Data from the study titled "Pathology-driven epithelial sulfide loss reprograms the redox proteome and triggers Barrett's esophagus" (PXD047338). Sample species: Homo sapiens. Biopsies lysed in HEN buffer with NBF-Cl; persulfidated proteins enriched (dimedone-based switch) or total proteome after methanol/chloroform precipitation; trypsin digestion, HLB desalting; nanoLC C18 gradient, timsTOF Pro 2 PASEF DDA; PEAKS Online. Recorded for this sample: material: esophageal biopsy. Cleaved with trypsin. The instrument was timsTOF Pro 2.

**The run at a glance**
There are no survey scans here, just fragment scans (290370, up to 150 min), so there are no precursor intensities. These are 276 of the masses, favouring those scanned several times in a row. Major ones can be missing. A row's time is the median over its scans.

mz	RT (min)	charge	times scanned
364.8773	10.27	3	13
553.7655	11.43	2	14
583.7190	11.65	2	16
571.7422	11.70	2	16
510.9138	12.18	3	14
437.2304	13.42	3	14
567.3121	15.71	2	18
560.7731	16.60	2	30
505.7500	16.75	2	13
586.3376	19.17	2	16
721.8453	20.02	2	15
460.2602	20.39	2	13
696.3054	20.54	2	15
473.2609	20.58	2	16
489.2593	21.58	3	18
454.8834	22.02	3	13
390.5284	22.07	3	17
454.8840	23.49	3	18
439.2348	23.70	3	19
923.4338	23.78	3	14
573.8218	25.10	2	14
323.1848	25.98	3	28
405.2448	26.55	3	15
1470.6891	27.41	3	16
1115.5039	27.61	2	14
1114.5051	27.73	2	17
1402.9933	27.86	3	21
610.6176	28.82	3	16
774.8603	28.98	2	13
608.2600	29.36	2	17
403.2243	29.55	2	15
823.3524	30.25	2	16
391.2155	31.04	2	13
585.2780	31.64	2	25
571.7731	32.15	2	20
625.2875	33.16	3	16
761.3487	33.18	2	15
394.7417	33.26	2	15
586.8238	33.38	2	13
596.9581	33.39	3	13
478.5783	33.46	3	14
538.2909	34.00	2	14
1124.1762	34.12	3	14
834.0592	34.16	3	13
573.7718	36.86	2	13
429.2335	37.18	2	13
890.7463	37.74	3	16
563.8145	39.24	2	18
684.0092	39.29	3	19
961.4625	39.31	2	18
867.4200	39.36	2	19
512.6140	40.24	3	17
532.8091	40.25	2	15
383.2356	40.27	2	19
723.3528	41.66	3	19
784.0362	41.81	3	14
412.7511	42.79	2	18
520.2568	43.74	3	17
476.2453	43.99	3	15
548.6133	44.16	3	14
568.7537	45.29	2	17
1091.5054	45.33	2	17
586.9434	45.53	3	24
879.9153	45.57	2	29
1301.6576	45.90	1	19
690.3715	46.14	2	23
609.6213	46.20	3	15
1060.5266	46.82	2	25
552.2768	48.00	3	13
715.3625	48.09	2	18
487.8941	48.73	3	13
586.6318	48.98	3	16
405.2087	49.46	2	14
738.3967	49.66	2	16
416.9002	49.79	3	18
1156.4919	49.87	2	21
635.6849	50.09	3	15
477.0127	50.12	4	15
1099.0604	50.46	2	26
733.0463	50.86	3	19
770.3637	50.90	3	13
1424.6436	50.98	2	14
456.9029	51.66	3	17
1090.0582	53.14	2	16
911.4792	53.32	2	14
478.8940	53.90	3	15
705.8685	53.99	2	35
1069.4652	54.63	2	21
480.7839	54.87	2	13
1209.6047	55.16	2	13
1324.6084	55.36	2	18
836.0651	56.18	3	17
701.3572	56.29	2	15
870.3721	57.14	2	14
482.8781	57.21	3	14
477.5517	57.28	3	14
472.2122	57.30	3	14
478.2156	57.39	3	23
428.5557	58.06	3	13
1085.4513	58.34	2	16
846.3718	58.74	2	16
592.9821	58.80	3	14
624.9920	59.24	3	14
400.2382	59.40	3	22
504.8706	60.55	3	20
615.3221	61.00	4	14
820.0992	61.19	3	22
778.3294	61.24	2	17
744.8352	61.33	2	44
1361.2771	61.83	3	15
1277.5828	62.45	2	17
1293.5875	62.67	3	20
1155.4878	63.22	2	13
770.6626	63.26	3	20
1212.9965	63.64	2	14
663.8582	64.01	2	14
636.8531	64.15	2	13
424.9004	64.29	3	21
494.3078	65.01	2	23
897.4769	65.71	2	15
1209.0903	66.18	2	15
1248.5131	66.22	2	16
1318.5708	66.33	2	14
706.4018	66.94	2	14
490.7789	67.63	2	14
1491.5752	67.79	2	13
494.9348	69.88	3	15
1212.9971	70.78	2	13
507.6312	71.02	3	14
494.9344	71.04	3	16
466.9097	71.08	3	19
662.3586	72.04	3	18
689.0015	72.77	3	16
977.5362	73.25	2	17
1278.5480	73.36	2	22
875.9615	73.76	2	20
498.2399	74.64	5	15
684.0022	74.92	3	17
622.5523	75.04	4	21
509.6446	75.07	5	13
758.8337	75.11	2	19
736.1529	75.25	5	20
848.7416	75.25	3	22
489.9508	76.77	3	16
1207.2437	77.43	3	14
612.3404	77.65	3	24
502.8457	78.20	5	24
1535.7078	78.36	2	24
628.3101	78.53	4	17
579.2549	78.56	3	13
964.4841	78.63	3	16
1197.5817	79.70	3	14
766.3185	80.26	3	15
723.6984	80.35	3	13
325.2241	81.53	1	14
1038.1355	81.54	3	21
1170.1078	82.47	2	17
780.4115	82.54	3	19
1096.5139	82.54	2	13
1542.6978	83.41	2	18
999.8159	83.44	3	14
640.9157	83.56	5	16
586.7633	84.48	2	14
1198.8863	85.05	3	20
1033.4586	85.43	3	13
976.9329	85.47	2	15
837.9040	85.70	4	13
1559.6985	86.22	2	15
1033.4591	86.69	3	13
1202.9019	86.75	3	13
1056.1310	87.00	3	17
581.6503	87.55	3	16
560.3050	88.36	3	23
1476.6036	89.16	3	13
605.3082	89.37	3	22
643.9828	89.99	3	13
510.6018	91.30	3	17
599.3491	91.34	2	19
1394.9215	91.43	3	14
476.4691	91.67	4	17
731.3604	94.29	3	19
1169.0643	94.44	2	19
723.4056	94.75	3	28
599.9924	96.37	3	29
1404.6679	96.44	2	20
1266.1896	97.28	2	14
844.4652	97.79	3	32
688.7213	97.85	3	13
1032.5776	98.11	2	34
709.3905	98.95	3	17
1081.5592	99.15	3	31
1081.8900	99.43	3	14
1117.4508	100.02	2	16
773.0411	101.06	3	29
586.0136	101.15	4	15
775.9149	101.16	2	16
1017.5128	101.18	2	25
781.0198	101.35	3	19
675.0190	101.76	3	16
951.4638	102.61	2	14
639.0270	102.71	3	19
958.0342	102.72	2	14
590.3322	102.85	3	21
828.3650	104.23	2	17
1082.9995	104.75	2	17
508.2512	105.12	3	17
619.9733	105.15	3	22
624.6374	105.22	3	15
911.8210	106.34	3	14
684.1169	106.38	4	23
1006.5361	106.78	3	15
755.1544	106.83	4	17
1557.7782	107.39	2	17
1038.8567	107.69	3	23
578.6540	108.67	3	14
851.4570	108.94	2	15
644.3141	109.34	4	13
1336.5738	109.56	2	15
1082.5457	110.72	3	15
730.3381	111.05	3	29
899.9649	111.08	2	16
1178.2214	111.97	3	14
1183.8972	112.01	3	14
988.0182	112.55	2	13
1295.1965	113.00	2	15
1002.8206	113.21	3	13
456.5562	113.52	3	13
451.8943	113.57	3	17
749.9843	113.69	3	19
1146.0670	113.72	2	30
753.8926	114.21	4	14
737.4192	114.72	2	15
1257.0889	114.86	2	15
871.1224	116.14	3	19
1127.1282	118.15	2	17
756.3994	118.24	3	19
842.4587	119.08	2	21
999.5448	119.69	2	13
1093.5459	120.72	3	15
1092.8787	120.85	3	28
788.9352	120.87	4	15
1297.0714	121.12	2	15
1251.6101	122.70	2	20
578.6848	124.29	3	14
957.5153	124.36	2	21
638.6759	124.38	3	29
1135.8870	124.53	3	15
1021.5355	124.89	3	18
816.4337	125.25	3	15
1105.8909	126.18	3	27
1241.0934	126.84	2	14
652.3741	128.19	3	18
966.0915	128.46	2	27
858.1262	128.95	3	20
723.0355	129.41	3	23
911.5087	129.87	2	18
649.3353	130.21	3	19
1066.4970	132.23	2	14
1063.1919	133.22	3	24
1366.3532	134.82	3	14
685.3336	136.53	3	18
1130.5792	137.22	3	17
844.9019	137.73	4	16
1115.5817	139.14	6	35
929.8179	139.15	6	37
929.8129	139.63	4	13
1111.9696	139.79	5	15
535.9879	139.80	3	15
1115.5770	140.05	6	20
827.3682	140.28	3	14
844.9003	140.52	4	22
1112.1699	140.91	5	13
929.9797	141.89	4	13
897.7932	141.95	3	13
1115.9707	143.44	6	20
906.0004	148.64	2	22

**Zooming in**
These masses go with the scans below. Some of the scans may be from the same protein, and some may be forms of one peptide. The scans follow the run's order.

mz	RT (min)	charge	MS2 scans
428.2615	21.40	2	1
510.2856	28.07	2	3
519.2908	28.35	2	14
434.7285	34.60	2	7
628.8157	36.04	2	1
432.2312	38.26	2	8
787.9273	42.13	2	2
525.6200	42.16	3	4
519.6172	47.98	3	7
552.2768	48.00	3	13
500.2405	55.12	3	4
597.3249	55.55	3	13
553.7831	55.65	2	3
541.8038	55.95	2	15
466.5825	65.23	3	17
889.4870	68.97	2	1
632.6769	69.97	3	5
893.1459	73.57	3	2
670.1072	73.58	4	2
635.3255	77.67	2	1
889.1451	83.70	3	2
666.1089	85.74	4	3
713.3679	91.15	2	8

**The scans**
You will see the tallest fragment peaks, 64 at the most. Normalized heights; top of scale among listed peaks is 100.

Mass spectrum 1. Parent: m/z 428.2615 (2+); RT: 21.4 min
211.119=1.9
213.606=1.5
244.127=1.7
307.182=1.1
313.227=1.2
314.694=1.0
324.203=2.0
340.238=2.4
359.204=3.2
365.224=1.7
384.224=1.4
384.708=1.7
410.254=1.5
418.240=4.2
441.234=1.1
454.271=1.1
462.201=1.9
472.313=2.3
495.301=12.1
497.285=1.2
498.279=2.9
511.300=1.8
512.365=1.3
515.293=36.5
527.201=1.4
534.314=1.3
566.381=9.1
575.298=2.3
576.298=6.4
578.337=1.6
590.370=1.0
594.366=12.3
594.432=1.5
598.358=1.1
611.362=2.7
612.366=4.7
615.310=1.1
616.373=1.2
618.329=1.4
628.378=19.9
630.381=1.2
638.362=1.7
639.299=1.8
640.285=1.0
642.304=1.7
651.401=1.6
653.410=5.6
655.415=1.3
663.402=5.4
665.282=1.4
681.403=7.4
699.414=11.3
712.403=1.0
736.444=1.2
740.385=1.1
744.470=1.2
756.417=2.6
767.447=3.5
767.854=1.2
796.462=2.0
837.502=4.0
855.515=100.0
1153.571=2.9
Peptide call: ARLPGVSR (confidence 99%)
Source protein: Keratin, type II cytoskeletal 6A (KRT6A, P02538) (or a close relative), a common contaminant
Explained peaks: 211.119 is b(2)-NH3 | 244.127 is internal GVS | 314.694 is y(6) 2+ | 324.203 is b(3)-NH3 | 384.224 is y(7)-NH3 2+ | 418.240 is y(4) | 495.301 is b(5) | 497.285 is y(5)-H2O | 515.293 is y(5) | 594.366 is b(6) | 628.378 is y(6) | 653.410 is a(7) | 663.402 is b(7)-H2O | 681.403 is b(7) | 767.447 is y(7)-NH3 | 855.515 is prec

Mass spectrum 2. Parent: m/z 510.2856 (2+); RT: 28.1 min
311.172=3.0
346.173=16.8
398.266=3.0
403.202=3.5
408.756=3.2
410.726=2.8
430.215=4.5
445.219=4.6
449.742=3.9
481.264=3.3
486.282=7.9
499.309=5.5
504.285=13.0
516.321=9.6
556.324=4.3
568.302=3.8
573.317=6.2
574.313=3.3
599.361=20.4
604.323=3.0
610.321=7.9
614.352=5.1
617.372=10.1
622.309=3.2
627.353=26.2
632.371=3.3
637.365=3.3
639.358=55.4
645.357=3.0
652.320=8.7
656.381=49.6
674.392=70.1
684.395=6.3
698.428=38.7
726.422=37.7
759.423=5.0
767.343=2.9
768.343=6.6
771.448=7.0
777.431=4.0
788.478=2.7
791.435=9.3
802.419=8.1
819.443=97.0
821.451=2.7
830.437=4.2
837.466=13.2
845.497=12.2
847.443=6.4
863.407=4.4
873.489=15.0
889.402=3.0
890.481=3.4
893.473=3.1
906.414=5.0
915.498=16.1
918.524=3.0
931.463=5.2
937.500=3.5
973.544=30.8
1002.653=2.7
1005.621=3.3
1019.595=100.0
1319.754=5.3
Peptide call: none found

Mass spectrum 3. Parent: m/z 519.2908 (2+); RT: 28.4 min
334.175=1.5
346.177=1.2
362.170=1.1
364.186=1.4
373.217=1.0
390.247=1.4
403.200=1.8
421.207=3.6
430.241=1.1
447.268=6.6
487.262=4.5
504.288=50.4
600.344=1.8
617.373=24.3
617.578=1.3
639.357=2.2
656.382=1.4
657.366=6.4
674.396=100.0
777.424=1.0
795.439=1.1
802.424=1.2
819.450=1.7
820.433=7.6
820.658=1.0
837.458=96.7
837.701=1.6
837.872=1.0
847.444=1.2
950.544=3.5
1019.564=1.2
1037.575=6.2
Peptide call: SLYGLGGSKR (confidence 99%)
Source protein: Keratin, type II cytoskeletal 6A (KRT6A, P02538) (or a close relative), a common contaminant
Explained peaks: 334.175 is internal LYG | 346.177 is b(3)-H2O | 364.186 is b(3) | 373.217 is y(3)-NH3 | 390.247 is y(3) | 403.200 is b(4)-H2O | 421.207 is b(4) | 430.241 is y(4)-NH3 | 447.268 is y(4) | 487.262 is y(5)-NH3 | 504.288 is y(5) | 600.344 is y(6)-NH3 | 617.373 is y(6) | 656.382 is y(7)-H2O | 657.366 is y(7)-NH3 | 674.396 is y(7) | 819.450 is y(8)-H2O | 820.433 is y(8)-NH3 | 837.458 is y(8) | 950.544 is y(9) | 1037.575 is prec

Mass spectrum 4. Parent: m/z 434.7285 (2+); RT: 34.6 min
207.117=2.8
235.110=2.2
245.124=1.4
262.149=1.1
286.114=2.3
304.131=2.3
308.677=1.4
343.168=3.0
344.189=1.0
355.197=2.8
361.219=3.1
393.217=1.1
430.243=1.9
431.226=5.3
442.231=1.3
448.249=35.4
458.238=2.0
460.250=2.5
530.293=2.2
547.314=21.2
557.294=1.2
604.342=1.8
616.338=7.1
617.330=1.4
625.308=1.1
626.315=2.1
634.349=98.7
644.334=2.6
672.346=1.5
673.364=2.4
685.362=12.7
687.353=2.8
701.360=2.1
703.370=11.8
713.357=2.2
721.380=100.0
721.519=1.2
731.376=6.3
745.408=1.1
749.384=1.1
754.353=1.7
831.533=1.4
Peptide call: FSSVSVSR (confidence 99%)
Source protein: Keratin, type II cytoskeletal 6A (KRT6A, P02538) (or a close relative), a common contaminant
Explained peaks: 235.110 is b(2) | 245.124 is y(2)-NH3 | 262.149 is y(2) | 304.131 is b(3)-H2O | 308.677 is y(6)-H2O 2+ | 344.189 is y(3)-NH3 | 361.219 is y(3) | 430.243 is y(4)-H2O | 431.226 is y(4)-NH3 | 448.249 is y(4) | 530.293 is y(5)-NH3 | 547.314 is y(5) | 616.338 is y(6)-H2O | 617.330 is y(6)-NH3 | 634.349 is y(6) | 703.370 is y(7)-H2O | 721.380 is y(7)

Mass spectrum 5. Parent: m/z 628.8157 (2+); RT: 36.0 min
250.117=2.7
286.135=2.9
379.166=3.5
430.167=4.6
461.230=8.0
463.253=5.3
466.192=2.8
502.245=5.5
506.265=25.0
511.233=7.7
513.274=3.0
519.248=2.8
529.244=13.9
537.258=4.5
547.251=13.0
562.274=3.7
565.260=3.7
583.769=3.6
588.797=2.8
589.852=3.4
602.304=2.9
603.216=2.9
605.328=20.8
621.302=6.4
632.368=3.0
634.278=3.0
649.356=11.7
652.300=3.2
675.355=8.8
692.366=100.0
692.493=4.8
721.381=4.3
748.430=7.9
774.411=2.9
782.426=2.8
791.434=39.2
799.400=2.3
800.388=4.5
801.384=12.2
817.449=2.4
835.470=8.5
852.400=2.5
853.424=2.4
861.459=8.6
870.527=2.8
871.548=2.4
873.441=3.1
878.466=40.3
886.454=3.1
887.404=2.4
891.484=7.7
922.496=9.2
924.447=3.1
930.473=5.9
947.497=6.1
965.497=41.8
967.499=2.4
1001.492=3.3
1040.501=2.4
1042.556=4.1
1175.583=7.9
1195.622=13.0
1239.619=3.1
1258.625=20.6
Peptide call: SGFSSVSVSR(+0.98)SR (confidence 85%); alternatively SGFSSVSVSRSR(+0.98) (confidence 5%)
Source protein: Keratin, type II cytoskeletal 6A (KRT6A, P02538) (or a close relative), a common contaminant
Explained peaks, assuming the first: 466.192 is b(5) | 506.265 is y(4) | 547.251 is b(6)-H2O | 565.260 is b(6) | 634.278 is b(7)-H2O | 692.366 is y(6) | 774.411 is y(7)-NH3 | 791.434 is y(7) | 878.466 is y(8) | 965.497 is y(9)

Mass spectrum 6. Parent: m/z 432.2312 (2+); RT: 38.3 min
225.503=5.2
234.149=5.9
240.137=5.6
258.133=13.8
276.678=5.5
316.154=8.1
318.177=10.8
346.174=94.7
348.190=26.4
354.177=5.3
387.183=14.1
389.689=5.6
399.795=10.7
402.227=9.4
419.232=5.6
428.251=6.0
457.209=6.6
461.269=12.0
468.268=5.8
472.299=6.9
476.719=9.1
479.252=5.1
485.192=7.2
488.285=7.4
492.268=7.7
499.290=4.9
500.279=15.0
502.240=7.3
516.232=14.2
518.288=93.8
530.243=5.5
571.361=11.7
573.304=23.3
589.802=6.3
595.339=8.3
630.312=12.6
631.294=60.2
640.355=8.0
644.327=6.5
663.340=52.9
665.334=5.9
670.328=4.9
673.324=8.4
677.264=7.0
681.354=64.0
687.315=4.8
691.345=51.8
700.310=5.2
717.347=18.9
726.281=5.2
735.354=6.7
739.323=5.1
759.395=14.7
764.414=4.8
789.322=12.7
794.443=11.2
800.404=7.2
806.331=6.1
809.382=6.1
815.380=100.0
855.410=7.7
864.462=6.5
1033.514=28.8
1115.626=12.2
Peptide call: S(-18.01)LYGLGGSK (confidence 90%)
Source protein: Keratin, type II cytoskeletal 6A (KRT6A, P02538) (or a close relative), a common contaminant
Explained peaks: 234.149 is y(2) | 318.177 is a(3) | 346.174 is b(3) | 348.190 is y(4) | 461.269 is y(5) | 500.279 is y(6)-H2O | 518.288 is y(6) | 573.304 is b(6) | 630.312 is b(7) | 663.340 is y(7)-H2O | 681.354 is y(7) | 717.347 is b(8) | 794.443 is y(8)

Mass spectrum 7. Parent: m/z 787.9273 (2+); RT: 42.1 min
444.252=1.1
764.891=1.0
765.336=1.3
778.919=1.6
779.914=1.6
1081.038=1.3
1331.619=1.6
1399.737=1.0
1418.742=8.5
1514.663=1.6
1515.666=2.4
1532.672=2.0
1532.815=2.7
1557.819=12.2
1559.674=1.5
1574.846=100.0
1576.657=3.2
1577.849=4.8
Peptide call: RGFSANSARLPGVSR (confidence 60%)
Source protein: Keratin, type II cytoskeletal 6A (KRT6A, P02538) (or a close relative), a common contaminant, if the peptide is right
Explained peaks: 778.919 is prec-H2O 2+ | 1418.742 is y(14) | 1574.846 is prec

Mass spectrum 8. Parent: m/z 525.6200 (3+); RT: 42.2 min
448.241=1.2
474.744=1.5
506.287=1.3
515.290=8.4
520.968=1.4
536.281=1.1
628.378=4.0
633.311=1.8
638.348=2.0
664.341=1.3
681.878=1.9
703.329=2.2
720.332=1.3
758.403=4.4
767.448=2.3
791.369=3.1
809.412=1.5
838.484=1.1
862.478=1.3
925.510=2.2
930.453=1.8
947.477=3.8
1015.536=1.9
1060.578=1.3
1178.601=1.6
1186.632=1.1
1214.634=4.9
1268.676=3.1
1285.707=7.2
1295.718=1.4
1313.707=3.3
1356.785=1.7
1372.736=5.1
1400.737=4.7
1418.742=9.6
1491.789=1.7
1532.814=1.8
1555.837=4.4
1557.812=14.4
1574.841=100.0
Against scan 1, this peptide measures about 719.33 Da heavier. The peaks in common include that scan's y(5) and y(6). Shifted by that mass: scan 1's b(5) to 1214.634 (b(12) here), b(6) to 1313.707 (b(13) here), b(7) to 1400.737 (b(14) here).
Peptide call: RGFSANSARLPGVSR (confidence 99%)
Source protein: Keratin, type II cytoskeletal 6A (KRT6A, P02538) (or a close relative), a common contaminant
Explained peaks: 515.290 is y(5) | 628.378 is y(6) | 633.311 is b(6) | 703.329 is b(7)-NH3 | 720.332 is b(7) | 767.448 is y(7)-NH3 | 791.369 is b(8) | 838.484 is y(8)-NH3 | 925.510 is y(9)-NH3 | 930.453 is b(9)-NH3 | 947.477 is b(9) | 1060.578 is b(10) | 1186.632 is a(12) | 1214.634 is b(12) | 1285.707 is a(13) | 1295.718 is b(13)-H2O | 1313.707 is b(13) | 1372.736 is a(14) | 1400.737 is b(14) | 1418.742 is y(14) | 1574.841 is prec

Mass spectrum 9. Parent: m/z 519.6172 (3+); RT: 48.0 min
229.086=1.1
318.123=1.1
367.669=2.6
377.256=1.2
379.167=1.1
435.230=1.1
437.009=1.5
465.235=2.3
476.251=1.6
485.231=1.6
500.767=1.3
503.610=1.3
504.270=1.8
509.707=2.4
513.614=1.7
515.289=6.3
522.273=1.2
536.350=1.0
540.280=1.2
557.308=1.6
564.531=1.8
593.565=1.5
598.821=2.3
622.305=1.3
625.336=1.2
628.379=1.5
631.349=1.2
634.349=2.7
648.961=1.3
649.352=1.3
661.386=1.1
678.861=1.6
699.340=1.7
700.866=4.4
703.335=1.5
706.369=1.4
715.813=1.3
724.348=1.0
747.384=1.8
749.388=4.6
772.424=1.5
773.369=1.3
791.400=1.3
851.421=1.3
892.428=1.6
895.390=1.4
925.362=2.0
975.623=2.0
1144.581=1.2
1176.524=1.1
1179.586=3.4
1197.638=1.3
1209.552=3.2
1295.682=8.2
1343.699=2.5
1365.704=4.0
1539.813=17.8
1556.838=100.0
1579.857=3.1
Peptide call: RGFSANS(-18.01)ARLPGVSR (confidence 45%); alternatively RGFS(-18.01)ANSARLPGVSR (confidence 45%)
Source protein: Keratin, type II cytoskeletal 6A (KRT6A, P02538) (or a close relative), a common contaminant
Explained peaks, assuming the first: 465.235 is b(9) 2+ | 513.614 is prec-H2O 3+ | 515.289 is y(5) | 598.821 is b(12) 2+ | 628.379 is y(6) | 700.866 is y(14) 2+ | 773.369 is b(8) | 1179.586 is b(12)-NH3 | 1295.682 is b(13) | 1343.699 is y(13) | 1365.704 is b(14)-NH3

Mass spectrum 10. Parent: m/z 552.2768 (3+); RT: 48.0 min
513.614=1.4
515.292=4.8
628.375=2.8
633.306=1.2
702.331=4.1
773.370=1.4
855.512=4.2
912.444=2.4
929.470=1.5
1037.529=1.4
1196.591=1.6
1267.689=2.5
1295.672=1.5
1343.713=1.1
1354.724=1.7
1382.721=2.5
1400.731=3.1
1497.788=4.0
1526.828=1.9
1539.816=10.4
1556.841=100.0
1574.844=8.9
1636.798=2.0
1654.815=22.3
Compared with scan 8, the neutral mass is about 79.97 Da heavier. The peaks in common include scan 8's b(6), y(5) and y(6).
Peptide call: RGFSANS(+79.97)ARLPGVSR (confidence 85%); alternatively RGFS(+79.97)ANSARLPGVSR (confidence 5%)
Source protein: Keratin, type II cytoskeletal 6A (KRT6A, P02538) (or a close relative), a common contaminant
Explained peaks, assuming the first: 515.292 is y(5) | 628.375 is y(6) | 633.306 is b(6) | 702.331 is b(7)-H3PO4 | 773.370 is b(8)-H3PO4 | 855.512 is y(8) | 929.470 is b(9)-H3PO4 | 1295.672 is b(13)-H3PO4 | 1343.713 is y(13)-H3PO4 | 1382.721 is b(14)-H3PO4 | 1400.731 is y(14)-H3PO4 | 1654.815 is prec

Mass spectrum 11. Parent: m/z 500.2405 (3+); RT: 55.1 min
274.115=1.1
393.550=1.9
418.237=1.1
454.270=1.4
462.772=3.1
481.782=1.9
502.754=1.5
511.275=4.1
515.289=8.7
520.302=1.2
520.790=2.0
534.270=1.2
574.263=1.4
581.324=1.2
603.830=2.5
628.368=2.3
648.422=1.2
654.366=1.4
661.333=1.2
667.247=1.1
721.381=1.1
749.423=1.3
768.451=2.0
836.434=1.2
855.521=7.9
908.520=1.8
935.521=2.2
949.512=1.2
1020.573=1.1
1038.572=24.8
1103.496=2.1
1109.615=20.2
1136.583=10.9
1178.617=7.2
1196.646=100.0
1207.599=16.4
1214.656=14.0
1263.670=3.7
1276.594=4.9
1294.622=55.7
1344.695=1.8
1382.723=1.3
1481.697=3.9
Compared with scan 10, the neutral mass is about 156.11 Da lighter. Shared peaks include scan 10's y(5), y(6) and y(8).
Peptide call: GFSANS(+79.97)ARLPGVSR (confidence 95%)
Source protein: Keratin, type II cytoskeletal 6A (KRT6A, P02538) (or a close relative), a common contaminant
Explained peaks: 274.115 is b(3)-H2O | 418.237 is y(4) | 462.772 is y(9)-H3PO4 2+ | 502.754 is y(9)-H2O 2+ | 515.289 is y(5) | 628.368 is y(6) | 855.521 is y(8) | 1038.572 is y(10)-H3PO4 | 1109.615 is y(11)-H3PO4 | 1196.646 is y(12)-H3PO4 | 1207.599 is y(11) | 1276.594 is y(12)-H2O | 1294.622 is y(12)

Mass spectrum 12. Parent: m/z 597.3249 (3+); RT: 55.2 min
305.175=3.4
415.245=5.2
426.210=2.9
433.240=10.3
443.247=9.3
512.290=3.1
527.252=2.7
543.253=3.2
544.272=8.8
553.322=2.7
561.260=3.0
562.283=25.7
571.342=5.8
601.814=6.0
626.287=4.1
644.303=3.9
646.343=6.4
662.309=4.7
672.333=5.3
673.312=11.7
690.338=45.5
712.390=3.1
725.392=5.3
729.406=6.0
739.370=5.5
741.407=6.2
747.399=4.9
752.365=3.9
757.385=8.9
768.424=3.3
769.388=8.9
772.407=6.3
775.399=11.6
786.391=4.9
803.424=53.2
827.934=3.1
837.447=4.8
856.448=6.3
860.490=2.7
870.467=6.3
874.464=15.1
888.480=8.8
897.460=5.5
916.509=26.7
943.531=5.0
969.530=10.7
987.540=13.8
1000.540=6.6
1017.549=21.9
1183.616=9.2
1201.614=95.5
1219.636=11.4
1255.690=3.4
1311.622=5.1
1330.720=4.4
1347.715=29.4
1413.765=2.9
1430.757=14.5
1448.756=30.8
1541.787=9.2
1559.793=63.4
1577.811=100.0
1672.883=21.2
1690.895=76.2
Peptide call: VLETKW(+15.99)TLLQEQGTK (confidence 90%)
Source protein: Keratin, type II cytoskeletal 6A (KRT6A, P02538) (or a close relative), a common contaminant
Explained peaks: 433.240 is y(4) | 443.247 is b(4) | 544.272 is y(5)-H2O | 562.283 is y(5) | 571.342 is b(5) | 601.814 is y(10)-NH3 2+ | 672.333 is y(6)-H2O | 673.312 is y(6)-NH3 | 690.338 is y(6) | 786.391 is y(7)-NH3 | 803.424 is y(7) | 837.447 is y(14)-NH3 2+ | 856.448 is b(7)-H2O | 874.464 is b(7) | 916.509 is y(8) | 969.530 is b(8)-H2O | 987.540 is b(8) | 1000.540 is y(9)-NH3 | 1017.549 is y(9) | 1201.614 is y(10)-H2O | 1219.636 is y(10) | 1347.715 is y(11) | 1430.757 is y(12)-H2O | 1448.756 is y(12) | 1559.793 is y(13)-H2O | 1577.811 is y(13) | 1672.883 is y(14)-H2O | 1690.895 is y(14)

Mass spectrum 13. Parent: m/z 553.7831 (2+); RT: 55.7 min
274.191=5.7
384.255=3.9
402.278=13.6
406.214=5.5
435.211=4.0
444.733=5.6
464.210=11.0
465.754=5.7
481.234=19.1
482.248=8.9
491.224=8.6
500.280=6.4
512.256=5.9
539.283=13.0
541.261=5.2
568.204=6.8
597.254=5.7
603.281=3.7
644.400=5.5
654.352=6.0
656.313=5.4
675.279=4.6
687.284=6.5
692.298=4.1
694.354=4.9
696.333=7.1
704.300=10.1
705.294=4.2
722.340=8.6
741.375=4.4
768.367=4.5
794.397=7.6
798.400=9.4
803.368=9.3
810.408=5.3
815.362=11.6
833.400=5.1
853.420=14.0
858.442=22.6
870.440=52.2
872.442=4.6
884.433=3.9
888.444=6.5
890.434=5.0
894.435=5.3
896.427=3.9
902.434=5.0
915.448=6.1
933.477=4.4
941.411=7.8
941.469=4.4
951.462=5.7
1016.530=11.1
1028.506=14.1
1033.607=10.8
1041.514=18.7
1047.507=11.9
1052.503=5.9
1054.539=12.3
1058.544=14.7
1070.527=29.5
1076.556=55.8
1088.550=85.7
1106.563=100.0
Peptide call: FASFIDKVR with an aluminium ion in place of three protons (+23.958 Da) (unlocalised) (confidence 90%)
Source protein: Keratin, type II cytoskeletal 6A (KRT6A, P02538) (or a close relative), a common contaminant
Explained peaks: 274.191 is y(2) | 402.278 is y(3) | 435.211 is b(4)-H2O | 444.733 is y(7) 2+ | 541.261 is y(4) | 654.352 is y(5) | 687.284 is b(6)-H2O | 705.294 is b(6) | 815.362 is b(7)-H2O | 870.440 is y(7)-H2O | 888.444 is y(7) | 941.469 is y(8)-H2O | 1106.563 is prec

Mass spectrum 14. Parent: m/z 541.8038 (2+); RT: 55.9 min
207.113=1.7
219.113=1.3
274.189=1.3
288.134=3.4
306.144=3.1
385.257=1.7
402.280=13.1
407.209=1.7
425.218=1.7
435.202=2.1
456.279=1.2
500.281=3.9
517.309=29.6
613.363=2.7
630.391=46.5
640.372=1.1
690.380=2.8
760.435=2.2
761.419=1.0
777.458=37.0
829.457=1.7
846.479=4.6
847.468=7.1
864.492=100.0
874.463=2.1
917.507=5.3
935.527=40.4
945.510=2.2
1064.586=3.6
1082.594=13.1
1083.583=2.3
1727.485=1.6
Compared with scan 13, this peptide measures about 23.96 Da lighter. Recurring here: that scan's y(2) and y(3). Shifted by that mass: scan 13's y(4) to 517.309, y(5) to 630.391, y(7) to 864.492.
Peptide call: FASFIDKVR (confidence 99%)
Source protein: Keratin, type II cytoskeletal 6A (KRT6A, P02538) (or a close relative), a common contaminant
Explained peaks: 219.113 is b(2) | 274.189 is y(2) | 288.134 is b(3)-H2O | 306.144 is b(3) | 385.257 is y(3)-NH3 | 402.280 is y(3) | 435.202 is b(4)-H2O | 456.279 is internal IDKV | 500.281 is y(4)-NH3 | 517.309 is y(4) | 613.363 is y(5)-NH3 | 630.391 is y(5) | 760.435 is y(6)-NH3 | 777.458 is y(6) | 846.479 is y(7)-H2O | 847.468 is y(7)-NH3 | 864.492 is y(7) | 917.507 is y(8)-H2O | 935.527 is y(8) | 1082.594 is prec

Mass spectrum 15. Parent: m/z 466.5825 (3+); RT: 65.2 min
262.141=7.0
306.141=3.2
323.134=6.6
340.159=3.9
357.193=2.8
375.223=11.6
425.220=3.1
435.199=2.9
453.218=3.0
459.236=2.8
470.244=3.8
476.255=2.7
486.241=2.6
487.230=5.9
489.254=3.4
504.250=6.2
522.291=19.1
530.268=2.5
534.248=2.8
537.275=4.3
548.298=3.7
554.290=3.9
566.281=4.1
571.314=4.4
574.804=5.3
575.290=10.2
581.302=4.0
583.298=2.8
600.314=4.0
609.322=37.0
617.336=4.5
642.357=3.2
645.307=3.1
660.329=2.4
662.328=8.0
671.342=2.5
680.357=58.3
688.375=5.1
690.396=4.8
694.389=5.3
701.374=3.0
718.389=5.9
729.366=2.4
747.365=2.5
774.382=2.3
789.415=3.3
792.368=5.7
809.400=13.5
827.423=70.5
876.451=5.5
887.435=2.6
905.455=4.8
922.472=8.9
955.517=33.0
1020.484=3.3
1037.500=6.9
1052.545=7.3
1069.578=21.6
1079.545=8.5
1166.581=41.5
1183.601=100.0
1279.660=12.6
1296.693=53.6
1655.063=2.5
Peptide call: TLNNKFASFIDK (confidence 99%)
Source protein: Keratin, type II cytoskeletal 6A (KRT6A, P02538) (or a close relative), a common contaminant
Explained peaks: 262.141 is y(2) | 306.141 is internal FAS | 357.193 is y(9) 3+ | 375.223 is y(3) | 425.220 is b(4)-H2O | 504.250 is internal NNKF | 522.291 is y(4) | 554.290 is b(5)-NH3 | 571.314 is b(5) | 583.298 is y(10)-H2O 2+ | 609.322 is y(5) | 680.357 is y(6) | 718.389 is b(6) | 789.415 is b(7) | 809.400 is y(7)-H2O | 827.423 is y(7) | 876.451 is b(8) | 955.517 is y(8) | 1052.545 is y(9)-NH3 | 1069.578 is y(9) | 1166.581 is y(10)-NH3 | 1183.601 is y(10) | 1279.660 is y(11)-NH3 | 1296.693 is y(11)

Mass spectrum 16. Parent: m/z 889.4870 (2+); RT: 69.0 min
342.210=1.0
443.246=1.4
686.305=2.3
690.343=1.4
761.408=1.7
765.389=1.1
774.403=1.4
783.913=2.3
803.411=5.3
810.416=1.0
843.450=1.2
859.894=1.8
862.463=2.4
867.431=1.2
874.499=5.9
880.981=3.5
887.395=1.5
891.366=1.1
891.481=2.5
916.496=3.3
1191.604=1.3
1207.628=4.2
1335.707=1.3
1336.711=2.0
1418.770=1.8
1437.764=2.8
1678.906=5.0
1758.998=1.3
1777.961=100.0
Relative to scan 12, the neutral mass is about 11.99 Da lighter. Recurring here: scan 12's b(4), y(6), y(7) and y(8). Moved by the same mass: scan 12's b(7) to 862.463, y(10) to 1207.628, y(11) to 1335.707, y(14) to 1678.906.
Peptide call: VLETKW(+3.99)TLLQEQGTK (confidence 90%)
Source protein: Keratin, type II cytoskeletal 6A (KRT6A, P02538) (or a close relative), a common contaminant
Explained peaks: 443.246 is b(4) | 690.343 is y(6) | 761.408 is b(6) | 774.403 is y(13)-H2O 2+ | 803.411 is y(7) | 862.463 is b(7) | 880.981 is prec-NH3 2+ | 916.496 is y(8) | 1207.628 is y(10) | 1335.707 is y(11) | 1336.711 is y(11) isotope | 1418.770 is y(12)-H2O | 1678.906 is y(14) | 1777.961 is prec

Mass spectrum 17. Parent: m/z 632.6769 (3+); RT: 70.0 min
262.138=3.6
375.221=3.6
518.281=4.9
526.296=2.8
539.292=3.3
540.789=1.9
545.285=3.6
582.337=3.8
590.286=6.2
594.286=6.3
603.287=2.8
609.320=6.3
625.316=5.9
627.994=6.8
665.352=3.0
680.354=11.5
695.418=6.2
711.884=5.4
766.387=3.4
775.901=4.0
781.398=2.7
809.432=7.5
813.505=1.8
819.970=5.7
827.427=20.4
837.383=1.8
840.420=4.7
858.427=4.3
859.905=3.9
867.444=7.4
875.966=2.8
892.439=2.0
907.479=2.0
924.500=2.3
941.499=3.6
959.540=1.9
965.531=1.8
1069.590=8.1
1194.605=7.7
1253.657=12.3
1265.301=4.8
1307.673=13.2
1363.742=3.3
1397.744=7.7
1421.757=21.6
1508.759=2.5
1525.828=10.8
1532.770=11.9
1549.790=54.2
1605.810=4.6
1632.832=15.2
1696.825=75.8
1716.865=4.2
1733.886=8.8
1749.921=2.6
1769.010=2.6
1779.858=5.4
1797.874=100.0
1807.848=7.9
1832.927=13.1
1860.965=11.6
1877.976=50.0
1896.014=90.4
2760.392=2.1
Relative to scan 15, this peptide measures about 498.28 Da heavier. The peaks in common include scan 15's y(2), y(3), y(5), y(6) and y(7). Shifted by that mass: that scan's b(5) to 1069.590 (b(9) here).
Peptide call: EQIKTLNNKFASFIDK (confidence 90%)
Source protein: Keratin, type II cytoskeletal 6A (KRT6A, P02538) (or a close relative), a common contaminant
Explained peaks: 262.138 is y(2) | 375.221 is y(3) | 526.296 is b(9)-H2O 2+ | 609.320 is y(5) | 680.354 is y(6) | 695.418 is b(6)-H2O | 809.432 is b(7)-H2O | 819.970 is y(14) 2+ | 827.427 is y(7) | 941.499 is b(8) | 1069.590 is b(9) | 1397.744 is y(12) | 1525.828 is y(13) | 1749.921 is b(15) | 1896.014 is prec
Looks chimeric with: VTM(+15.99)QNLNDRLASYLDK (3+), giving 625.316 is y(5) | 965.531 is y(8) | 1194.605 is y(10) | 1549.790 is y(13) | 1696.825 is y(14) | 1797.874 is y(15)

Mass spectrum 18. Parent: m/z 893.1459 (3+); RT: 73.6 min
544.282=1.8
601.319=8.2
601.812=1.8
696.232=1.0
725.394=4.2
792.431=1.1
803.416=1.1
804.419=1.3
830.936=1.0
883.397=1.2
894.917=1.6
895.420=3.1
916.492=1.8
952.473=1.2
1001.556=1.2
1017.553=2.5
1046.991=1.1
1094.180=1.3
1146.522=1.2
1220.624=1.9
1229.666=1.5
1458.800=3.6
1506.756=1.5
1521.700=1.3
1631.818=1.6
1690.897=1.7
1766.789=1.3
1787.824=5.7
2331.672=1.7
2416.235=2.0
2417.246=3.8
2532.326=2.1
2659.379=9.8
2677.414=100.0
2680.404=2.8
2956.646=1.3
Peptide call: FLEQQNKVLETKW(+15.99)TLLQEQGTK (confidence 40%)
Source protein: Keratin, type II cytoskeletal 6A (KRT6A, P02538) (or a close relative), a common contaminant, if the peptide is right
Explained peaks: 544.282 is y(5)-H2O | 601.319 is y(10)-H2O 2+ | 601.812 is y(10)-NH3 2+ | 803.416 is y(7) | 830.936 is b(13) 2+ | 916.492 is y(8) | 1017.553 is y(9) | 1229.666 is b(10) | 1458.800 is b(12) | 1690.897 is y(14) | 2417.246 is y(20) | 2677.414 is prec

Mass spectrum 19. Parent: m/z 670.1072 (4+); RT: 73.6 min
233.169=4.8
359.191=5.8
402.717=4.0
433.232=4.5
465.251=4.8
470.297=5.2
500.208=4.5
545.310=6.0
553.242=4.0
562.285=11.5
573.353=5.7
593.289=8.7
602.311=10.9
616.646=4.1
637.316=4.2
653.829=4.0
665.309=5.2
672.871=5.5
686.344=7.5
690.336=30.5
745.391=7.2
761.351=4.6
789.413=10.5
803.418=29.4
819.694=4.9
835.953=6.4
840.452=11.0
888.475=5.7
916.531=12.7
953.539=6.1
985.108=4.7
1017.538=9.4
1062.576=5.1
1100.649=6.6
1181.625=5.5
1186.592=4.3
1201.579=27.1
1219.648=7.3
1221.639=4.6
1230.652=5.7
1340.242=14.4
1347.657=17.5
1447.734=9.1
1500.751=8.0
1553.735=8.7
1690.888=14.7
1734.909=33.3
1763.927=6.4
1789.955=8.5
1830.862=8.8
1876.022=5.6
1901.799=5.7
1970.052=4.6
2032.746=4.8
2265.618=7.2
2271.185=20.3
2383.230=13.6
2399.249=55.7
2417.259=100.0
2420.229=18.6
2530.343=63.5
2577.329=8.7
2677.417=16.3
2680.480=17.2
Against scan 12, the neutral mass is about 887.45 Da heavier. The peaks in common include that scan's y(4), y(5), y(6), y(7), y(9), y(10) and y(14).
Peptide call: FLEQQNKVLETKW(+15.99)TLLQEQGTK (confidence 65%)
Source protein: Keratin, type II cytoskeletal 6A (KRT6A, P02538) (or a close relative), a common contaminant, if the peptide is right
Explained peaks: 233.169 is a(2) | 359.191 is internal ETK | 433.232 is y(4) | 470.297 is internal KVLE | 500.208 is internal EQQN | 562.285 is y(5) | 690.336 is y(6) | 789.413 is y(13) 2+ | 803.418 is y(7) | 888.475 is b(7) | 1017.538 is y(9) | 1219.648 is y(10) | 1690.888 is y(14) | 1789.955 is y(15) | 1970.052 is b(16)-H2O | 2271.185 is y(19)-NH3 | 2399.249 is y(20)-H2O | 2417.259 is y(20) | 2530.343 is y(21) | 2677.417 is prec

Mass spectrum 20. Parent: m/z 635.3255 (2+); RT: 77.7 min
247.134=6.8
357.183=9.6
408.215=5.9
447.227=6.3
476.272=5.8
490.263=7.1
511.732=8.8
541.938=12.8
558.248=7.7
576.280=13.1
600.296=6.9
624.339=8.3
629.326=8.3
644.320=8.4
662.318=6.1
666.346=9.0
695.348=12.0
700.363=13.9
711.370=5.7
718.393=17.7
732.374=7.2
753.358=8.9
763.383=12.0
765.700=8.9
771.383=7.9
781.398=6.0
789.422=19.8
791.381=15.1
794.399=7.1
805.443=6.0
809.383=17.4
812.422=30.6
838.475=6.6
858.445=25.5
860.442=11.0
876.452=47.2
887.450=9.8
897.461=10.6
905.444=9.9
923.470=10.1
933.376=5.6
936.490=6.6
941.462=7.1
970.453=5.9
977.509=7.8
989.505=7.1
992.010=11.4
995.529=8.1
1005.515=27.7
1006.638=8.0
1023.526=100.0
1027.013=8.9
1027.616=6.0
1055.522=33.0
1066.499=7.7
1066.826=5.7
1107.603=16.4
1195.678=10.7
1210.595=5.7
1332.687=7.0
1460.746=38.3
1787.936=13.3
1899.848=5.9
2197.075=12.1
Against scan 15, this peptide measures about 128.09 Da lighter. Shared peaks include that scan's b(6), b(7) and b(8). Moved by the same mass: that scan's y(10) to 1055.522 (y(9) here).
Peptide call: TLNNKFASFID (confidence 99%)
Source protein: Keratin, type II cytoskeletal 6A (KRT6A, P02538) (or a close relative), a common contaminant
Explained peaks: 576.280 is y(10)-NH3 2+ | 718.393 is b(6) | 789.422 is b(7) | 858.445 is b(8)-H2O | 876.452 is b(8) | 923.470 is y(8)-H2O | 941.462 is y(8) | 995.529 is a(9) | 1005.515 is b(9)-H2O | 1023.526 is b(9) | 1055.522 is y(9)

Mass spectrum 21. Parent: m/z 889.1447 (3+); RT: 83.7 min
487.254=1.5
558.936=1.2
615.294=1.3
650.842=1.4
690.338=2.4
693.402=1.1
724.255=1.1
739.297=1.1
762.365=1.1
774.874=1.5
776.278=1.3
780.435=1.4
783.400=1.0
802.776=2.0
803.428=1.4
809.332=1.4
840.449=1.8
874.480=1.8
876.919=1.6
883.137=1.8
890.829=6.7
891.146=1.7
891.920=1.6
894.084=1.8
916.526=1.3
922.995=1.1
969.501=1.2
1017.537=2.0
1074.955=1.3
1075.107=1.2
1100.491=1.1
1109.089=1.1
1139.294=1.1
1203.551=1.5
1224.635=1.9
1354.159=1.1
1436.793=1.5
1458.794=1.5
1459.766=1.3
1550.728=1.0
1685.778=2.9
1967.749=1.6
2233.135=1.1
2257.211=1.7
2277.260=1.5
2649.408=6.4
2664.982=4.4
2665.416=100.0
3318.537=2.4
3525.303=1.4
Peptide call: FLEQQNKVLETKW(+3.99)TLLQEQGTK (confidence 40%)
Source protein: Keratin, type II cytoskeletal 6A (KRT6A, P02538) (or a close relative), a common contaminant, if the peptide is right
Explained peaks: 690.338 is y(6) | 783.400 is y(13) 2+ | 803.428 is y(7) | 883.137 is prec-H2O 3+ | 916.526 is y(8) | 922.995 is b(15)-H2O 2+ | 969.501 is b(8)-H2O | 1436.793 is y(12) | 1458.794 is b(12) | 2665.416 is prec

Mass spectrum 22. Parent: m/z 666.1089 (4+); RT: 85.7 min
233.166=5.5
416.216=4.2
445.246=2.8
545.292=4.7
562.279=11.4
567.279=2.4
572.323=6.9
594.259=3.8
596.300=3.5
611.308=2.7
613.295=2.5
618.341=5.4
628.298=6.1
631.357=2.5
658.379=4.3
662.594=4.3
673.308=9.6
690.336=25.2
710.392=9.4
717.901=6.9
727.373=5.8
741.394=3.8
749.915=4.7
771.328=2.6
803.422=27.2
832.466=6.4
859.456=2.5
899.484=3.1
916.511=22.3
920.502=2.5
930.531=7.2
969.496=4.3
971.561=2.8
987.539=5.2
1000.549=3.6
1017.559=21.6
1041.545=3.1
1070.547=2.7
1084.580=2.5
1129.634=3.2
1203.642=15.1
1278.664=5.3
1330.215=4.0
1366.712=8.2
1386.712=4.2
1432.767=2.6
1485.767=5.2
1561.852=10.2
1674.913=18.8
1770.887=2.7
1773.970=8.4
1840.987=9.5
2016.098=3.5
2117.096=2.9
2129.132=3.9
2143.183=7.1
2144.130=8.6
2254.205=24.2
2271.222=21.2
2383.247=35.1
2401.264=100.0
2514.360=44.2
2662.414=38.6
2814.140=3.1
Against scan 12, the neutral mass is about 871.45 Da heavier. Recurring here: scan 12's y(5), y(6), y(7), y(8) and y(9).
Peptide call: FLEQQNKVLETKWTLLQEQGTK (confidence 99%)
Source protein: Keratin, type II cytoskeletal 6A (KRT6A, P02538) (or a close relative), a common contaminant
Explained peaks: 233.166 is a(2) | 416.216 is y(4)-NH3 | 562.279 is y(5) | 628.298 is b(5)-H2O | 673.308 is y(6)-NH3 | 690.336 is y(6) | 803.422 is y(7) | 899.484 is y(8)-NH3 | 916.511 is y(8) | 969.496 is b(8)-H2O | 987.539 is b(8) | 1000.549 is y(9)-NH3 | 1017.559 is y(9) | 1203.642 is y(10) | 1432.767 is y(12) | 1561.852 is y(13) | 1674.913 is y(14) | 1773.970 is y(15) | 1840.987 is b(15)-H2O | 2016.098 is y(17) | 2144.130 is y(18) | 2254.205 is y(19)-H2O | 2383.247 is y(20)-H2O | 2401.264 is y(20) | 2514.360 is y(21)

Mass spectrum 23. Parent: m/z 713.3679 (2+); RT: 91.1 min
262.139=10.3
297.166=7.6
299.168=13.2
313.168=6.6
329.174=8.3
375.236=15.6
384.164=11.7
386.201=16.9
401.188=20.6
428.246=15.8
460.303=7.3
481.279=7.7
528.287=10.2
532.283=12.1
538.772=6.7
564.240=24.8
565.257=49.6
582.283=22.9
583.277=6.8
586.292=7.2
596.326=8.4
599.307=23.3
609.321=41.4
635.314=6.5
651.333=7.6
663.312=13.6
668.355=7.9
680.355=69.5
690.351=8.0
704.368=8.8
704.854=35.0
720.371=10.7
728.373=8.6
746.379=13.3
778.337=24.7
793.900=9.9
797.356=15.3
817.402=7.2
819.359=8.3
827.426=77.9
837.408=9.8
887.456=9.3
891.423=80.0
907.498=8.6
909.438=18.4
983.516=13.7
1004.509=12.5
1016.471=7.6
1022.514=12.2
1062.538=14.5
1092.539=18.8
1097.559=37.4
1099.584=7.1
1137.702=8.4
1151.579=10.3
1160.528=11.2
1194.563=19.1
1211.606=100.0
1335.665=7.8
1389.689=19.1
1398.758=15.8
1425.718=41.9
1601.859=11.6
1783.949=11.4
Compared with scan 15, the neutral mass is about 28.00 Da heavier. Shared peaks include that scan's y(2), y(5), y(6) and y(7). Moved by the same mass: scan 15's b(5) to 599.307, b(6) to 746.379, y(8) to 983.516, y(9) to 1097.559, y(10) to 1211.606.
Peptide call: TLNNK(+27.99)FASFIDK (confidence 90%)
Source protein: Keratin, type II cytoskeletal 6A (KRT6A, P02538) (or a close relative), a common contaminant
Explained peaks: 262.139 is y(2) | 582.283 is b(5)-NH3 | 599.307 is b(5) | 609.321 is y(5) | 680.355 is y(6) | 704.368 is prec-H2O 2+ | 704.854 is prec-NH3 2+ | 728.373 is b(6)-H2O | 746.379 is b(6) | 827.426 is y(7) | 983.516 is y(8) | 1097.559 is y(9) | 1194.563 is y(10)-NH3 | 1211.606 is y(10)

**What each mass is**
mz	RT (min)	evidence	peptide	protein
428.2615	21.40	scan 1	ARLPGVSR	KRT6A (or a close relative), a contaminant
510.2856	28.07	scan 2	unknown	-
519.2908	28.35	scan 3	SLYGLGGSKR	KRT6A (or a close relative), a contaminant
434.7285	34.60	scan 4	FSSVSVSR	KRT6A (or a close relative), a contaminant
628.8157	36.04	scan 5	SGFSSVSVSR(+0.98)SR (site uncertain)	KRT6A (or a close relative), a contaminant
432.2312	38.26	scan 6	S(-18.01)LYGLGGSK	KRT6A (or a close relative), a contaminant
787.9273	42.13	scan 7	RGFSANSARLPGVSR (uncertain)	KRT6A (or a close relative), a contaminant, if the peptide is right
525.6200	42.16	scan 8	RGFSANSARLPGVSR	KRT6A (or a close relative), a contaminant
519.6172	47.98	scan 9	RGFSANS(-18.01)ARLPGVSR (site uncertain)	KRT6A (or a close relative), a contaminant
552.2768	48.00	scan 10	RGFSANS(+79.97)ARLPGVSR (site uncertain)	KRT6A (or a close relative), a contaminant
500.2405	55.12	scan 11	GFSANS(+79.97)ARLPGVSR	KRT6A (or a close relative), a contaminant
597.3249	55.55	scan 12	VLETKW(+15.99)TLLQEQGTK	KRT6A (or a close relative), a contaminant
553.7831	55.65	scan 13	FASFIDKVR + an aluminium ion in place of three protons (+23.958 Da) (site open)	KRT6A (or a close relative), a contaminant
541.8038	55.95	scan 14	FASFIDKVR	KRT6A (or a close relative), a contaminant
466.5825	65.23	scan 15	TLNNKFASFIDK	KRT6A (or a close relative), a contaminant
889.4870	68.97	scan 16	VLETKW(+3.99)TLLQEQGTK	KRT6A (or a close relative), a contaminant
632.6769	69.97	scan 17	EQIKTLNNKFASFIDK	KRT6A (or a close relative), a contaminant
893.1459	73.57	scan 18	FLEQQNKVLETKW(+15.99)TLLQEQGTK (only a guess)	KRT6A (or a close relative), a contaminant, if the peptide is right
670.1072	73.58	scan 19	FLEQQNKVLETKW(+15.99)TLLQEQGTK (uncertain)	KRT6A (or a close relative), a contaminant, if the peptide is right
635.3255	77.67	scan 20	TLNNKFASFID	KRT6A (or a close relative), a contaminant
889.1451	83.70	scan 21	FLEQQNKVLETKW(+3.99)TLLQEQGTK (only a guess)	KRT6A (or a close relative), a contaminant, if the peptide is right
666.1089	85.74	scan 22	FLEQQNKVLETKWTLLQEQGTK	KRT6A (or a close relative), a contaminant
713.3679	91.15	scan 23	TLNNK(+27.99)FASFIDK	KRT6A (or a close relative), a contaminant

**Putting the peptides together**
- Scans 1, 3, 4, 5, 6, 8, 9, 10, 11, 12, 13, 14, 15, 16, 17, 20, 22 and 23: 13 peptides of Keratin, type II cytoskeletal 6A (KRT6A, P02538), a common contaminant. These scans cover residues 16-42, 60-69 and 165-204 of its 564 residues. 9 of the peptides could also come from a close relative. Scans 7, 18, 19 and 21 may belong here too.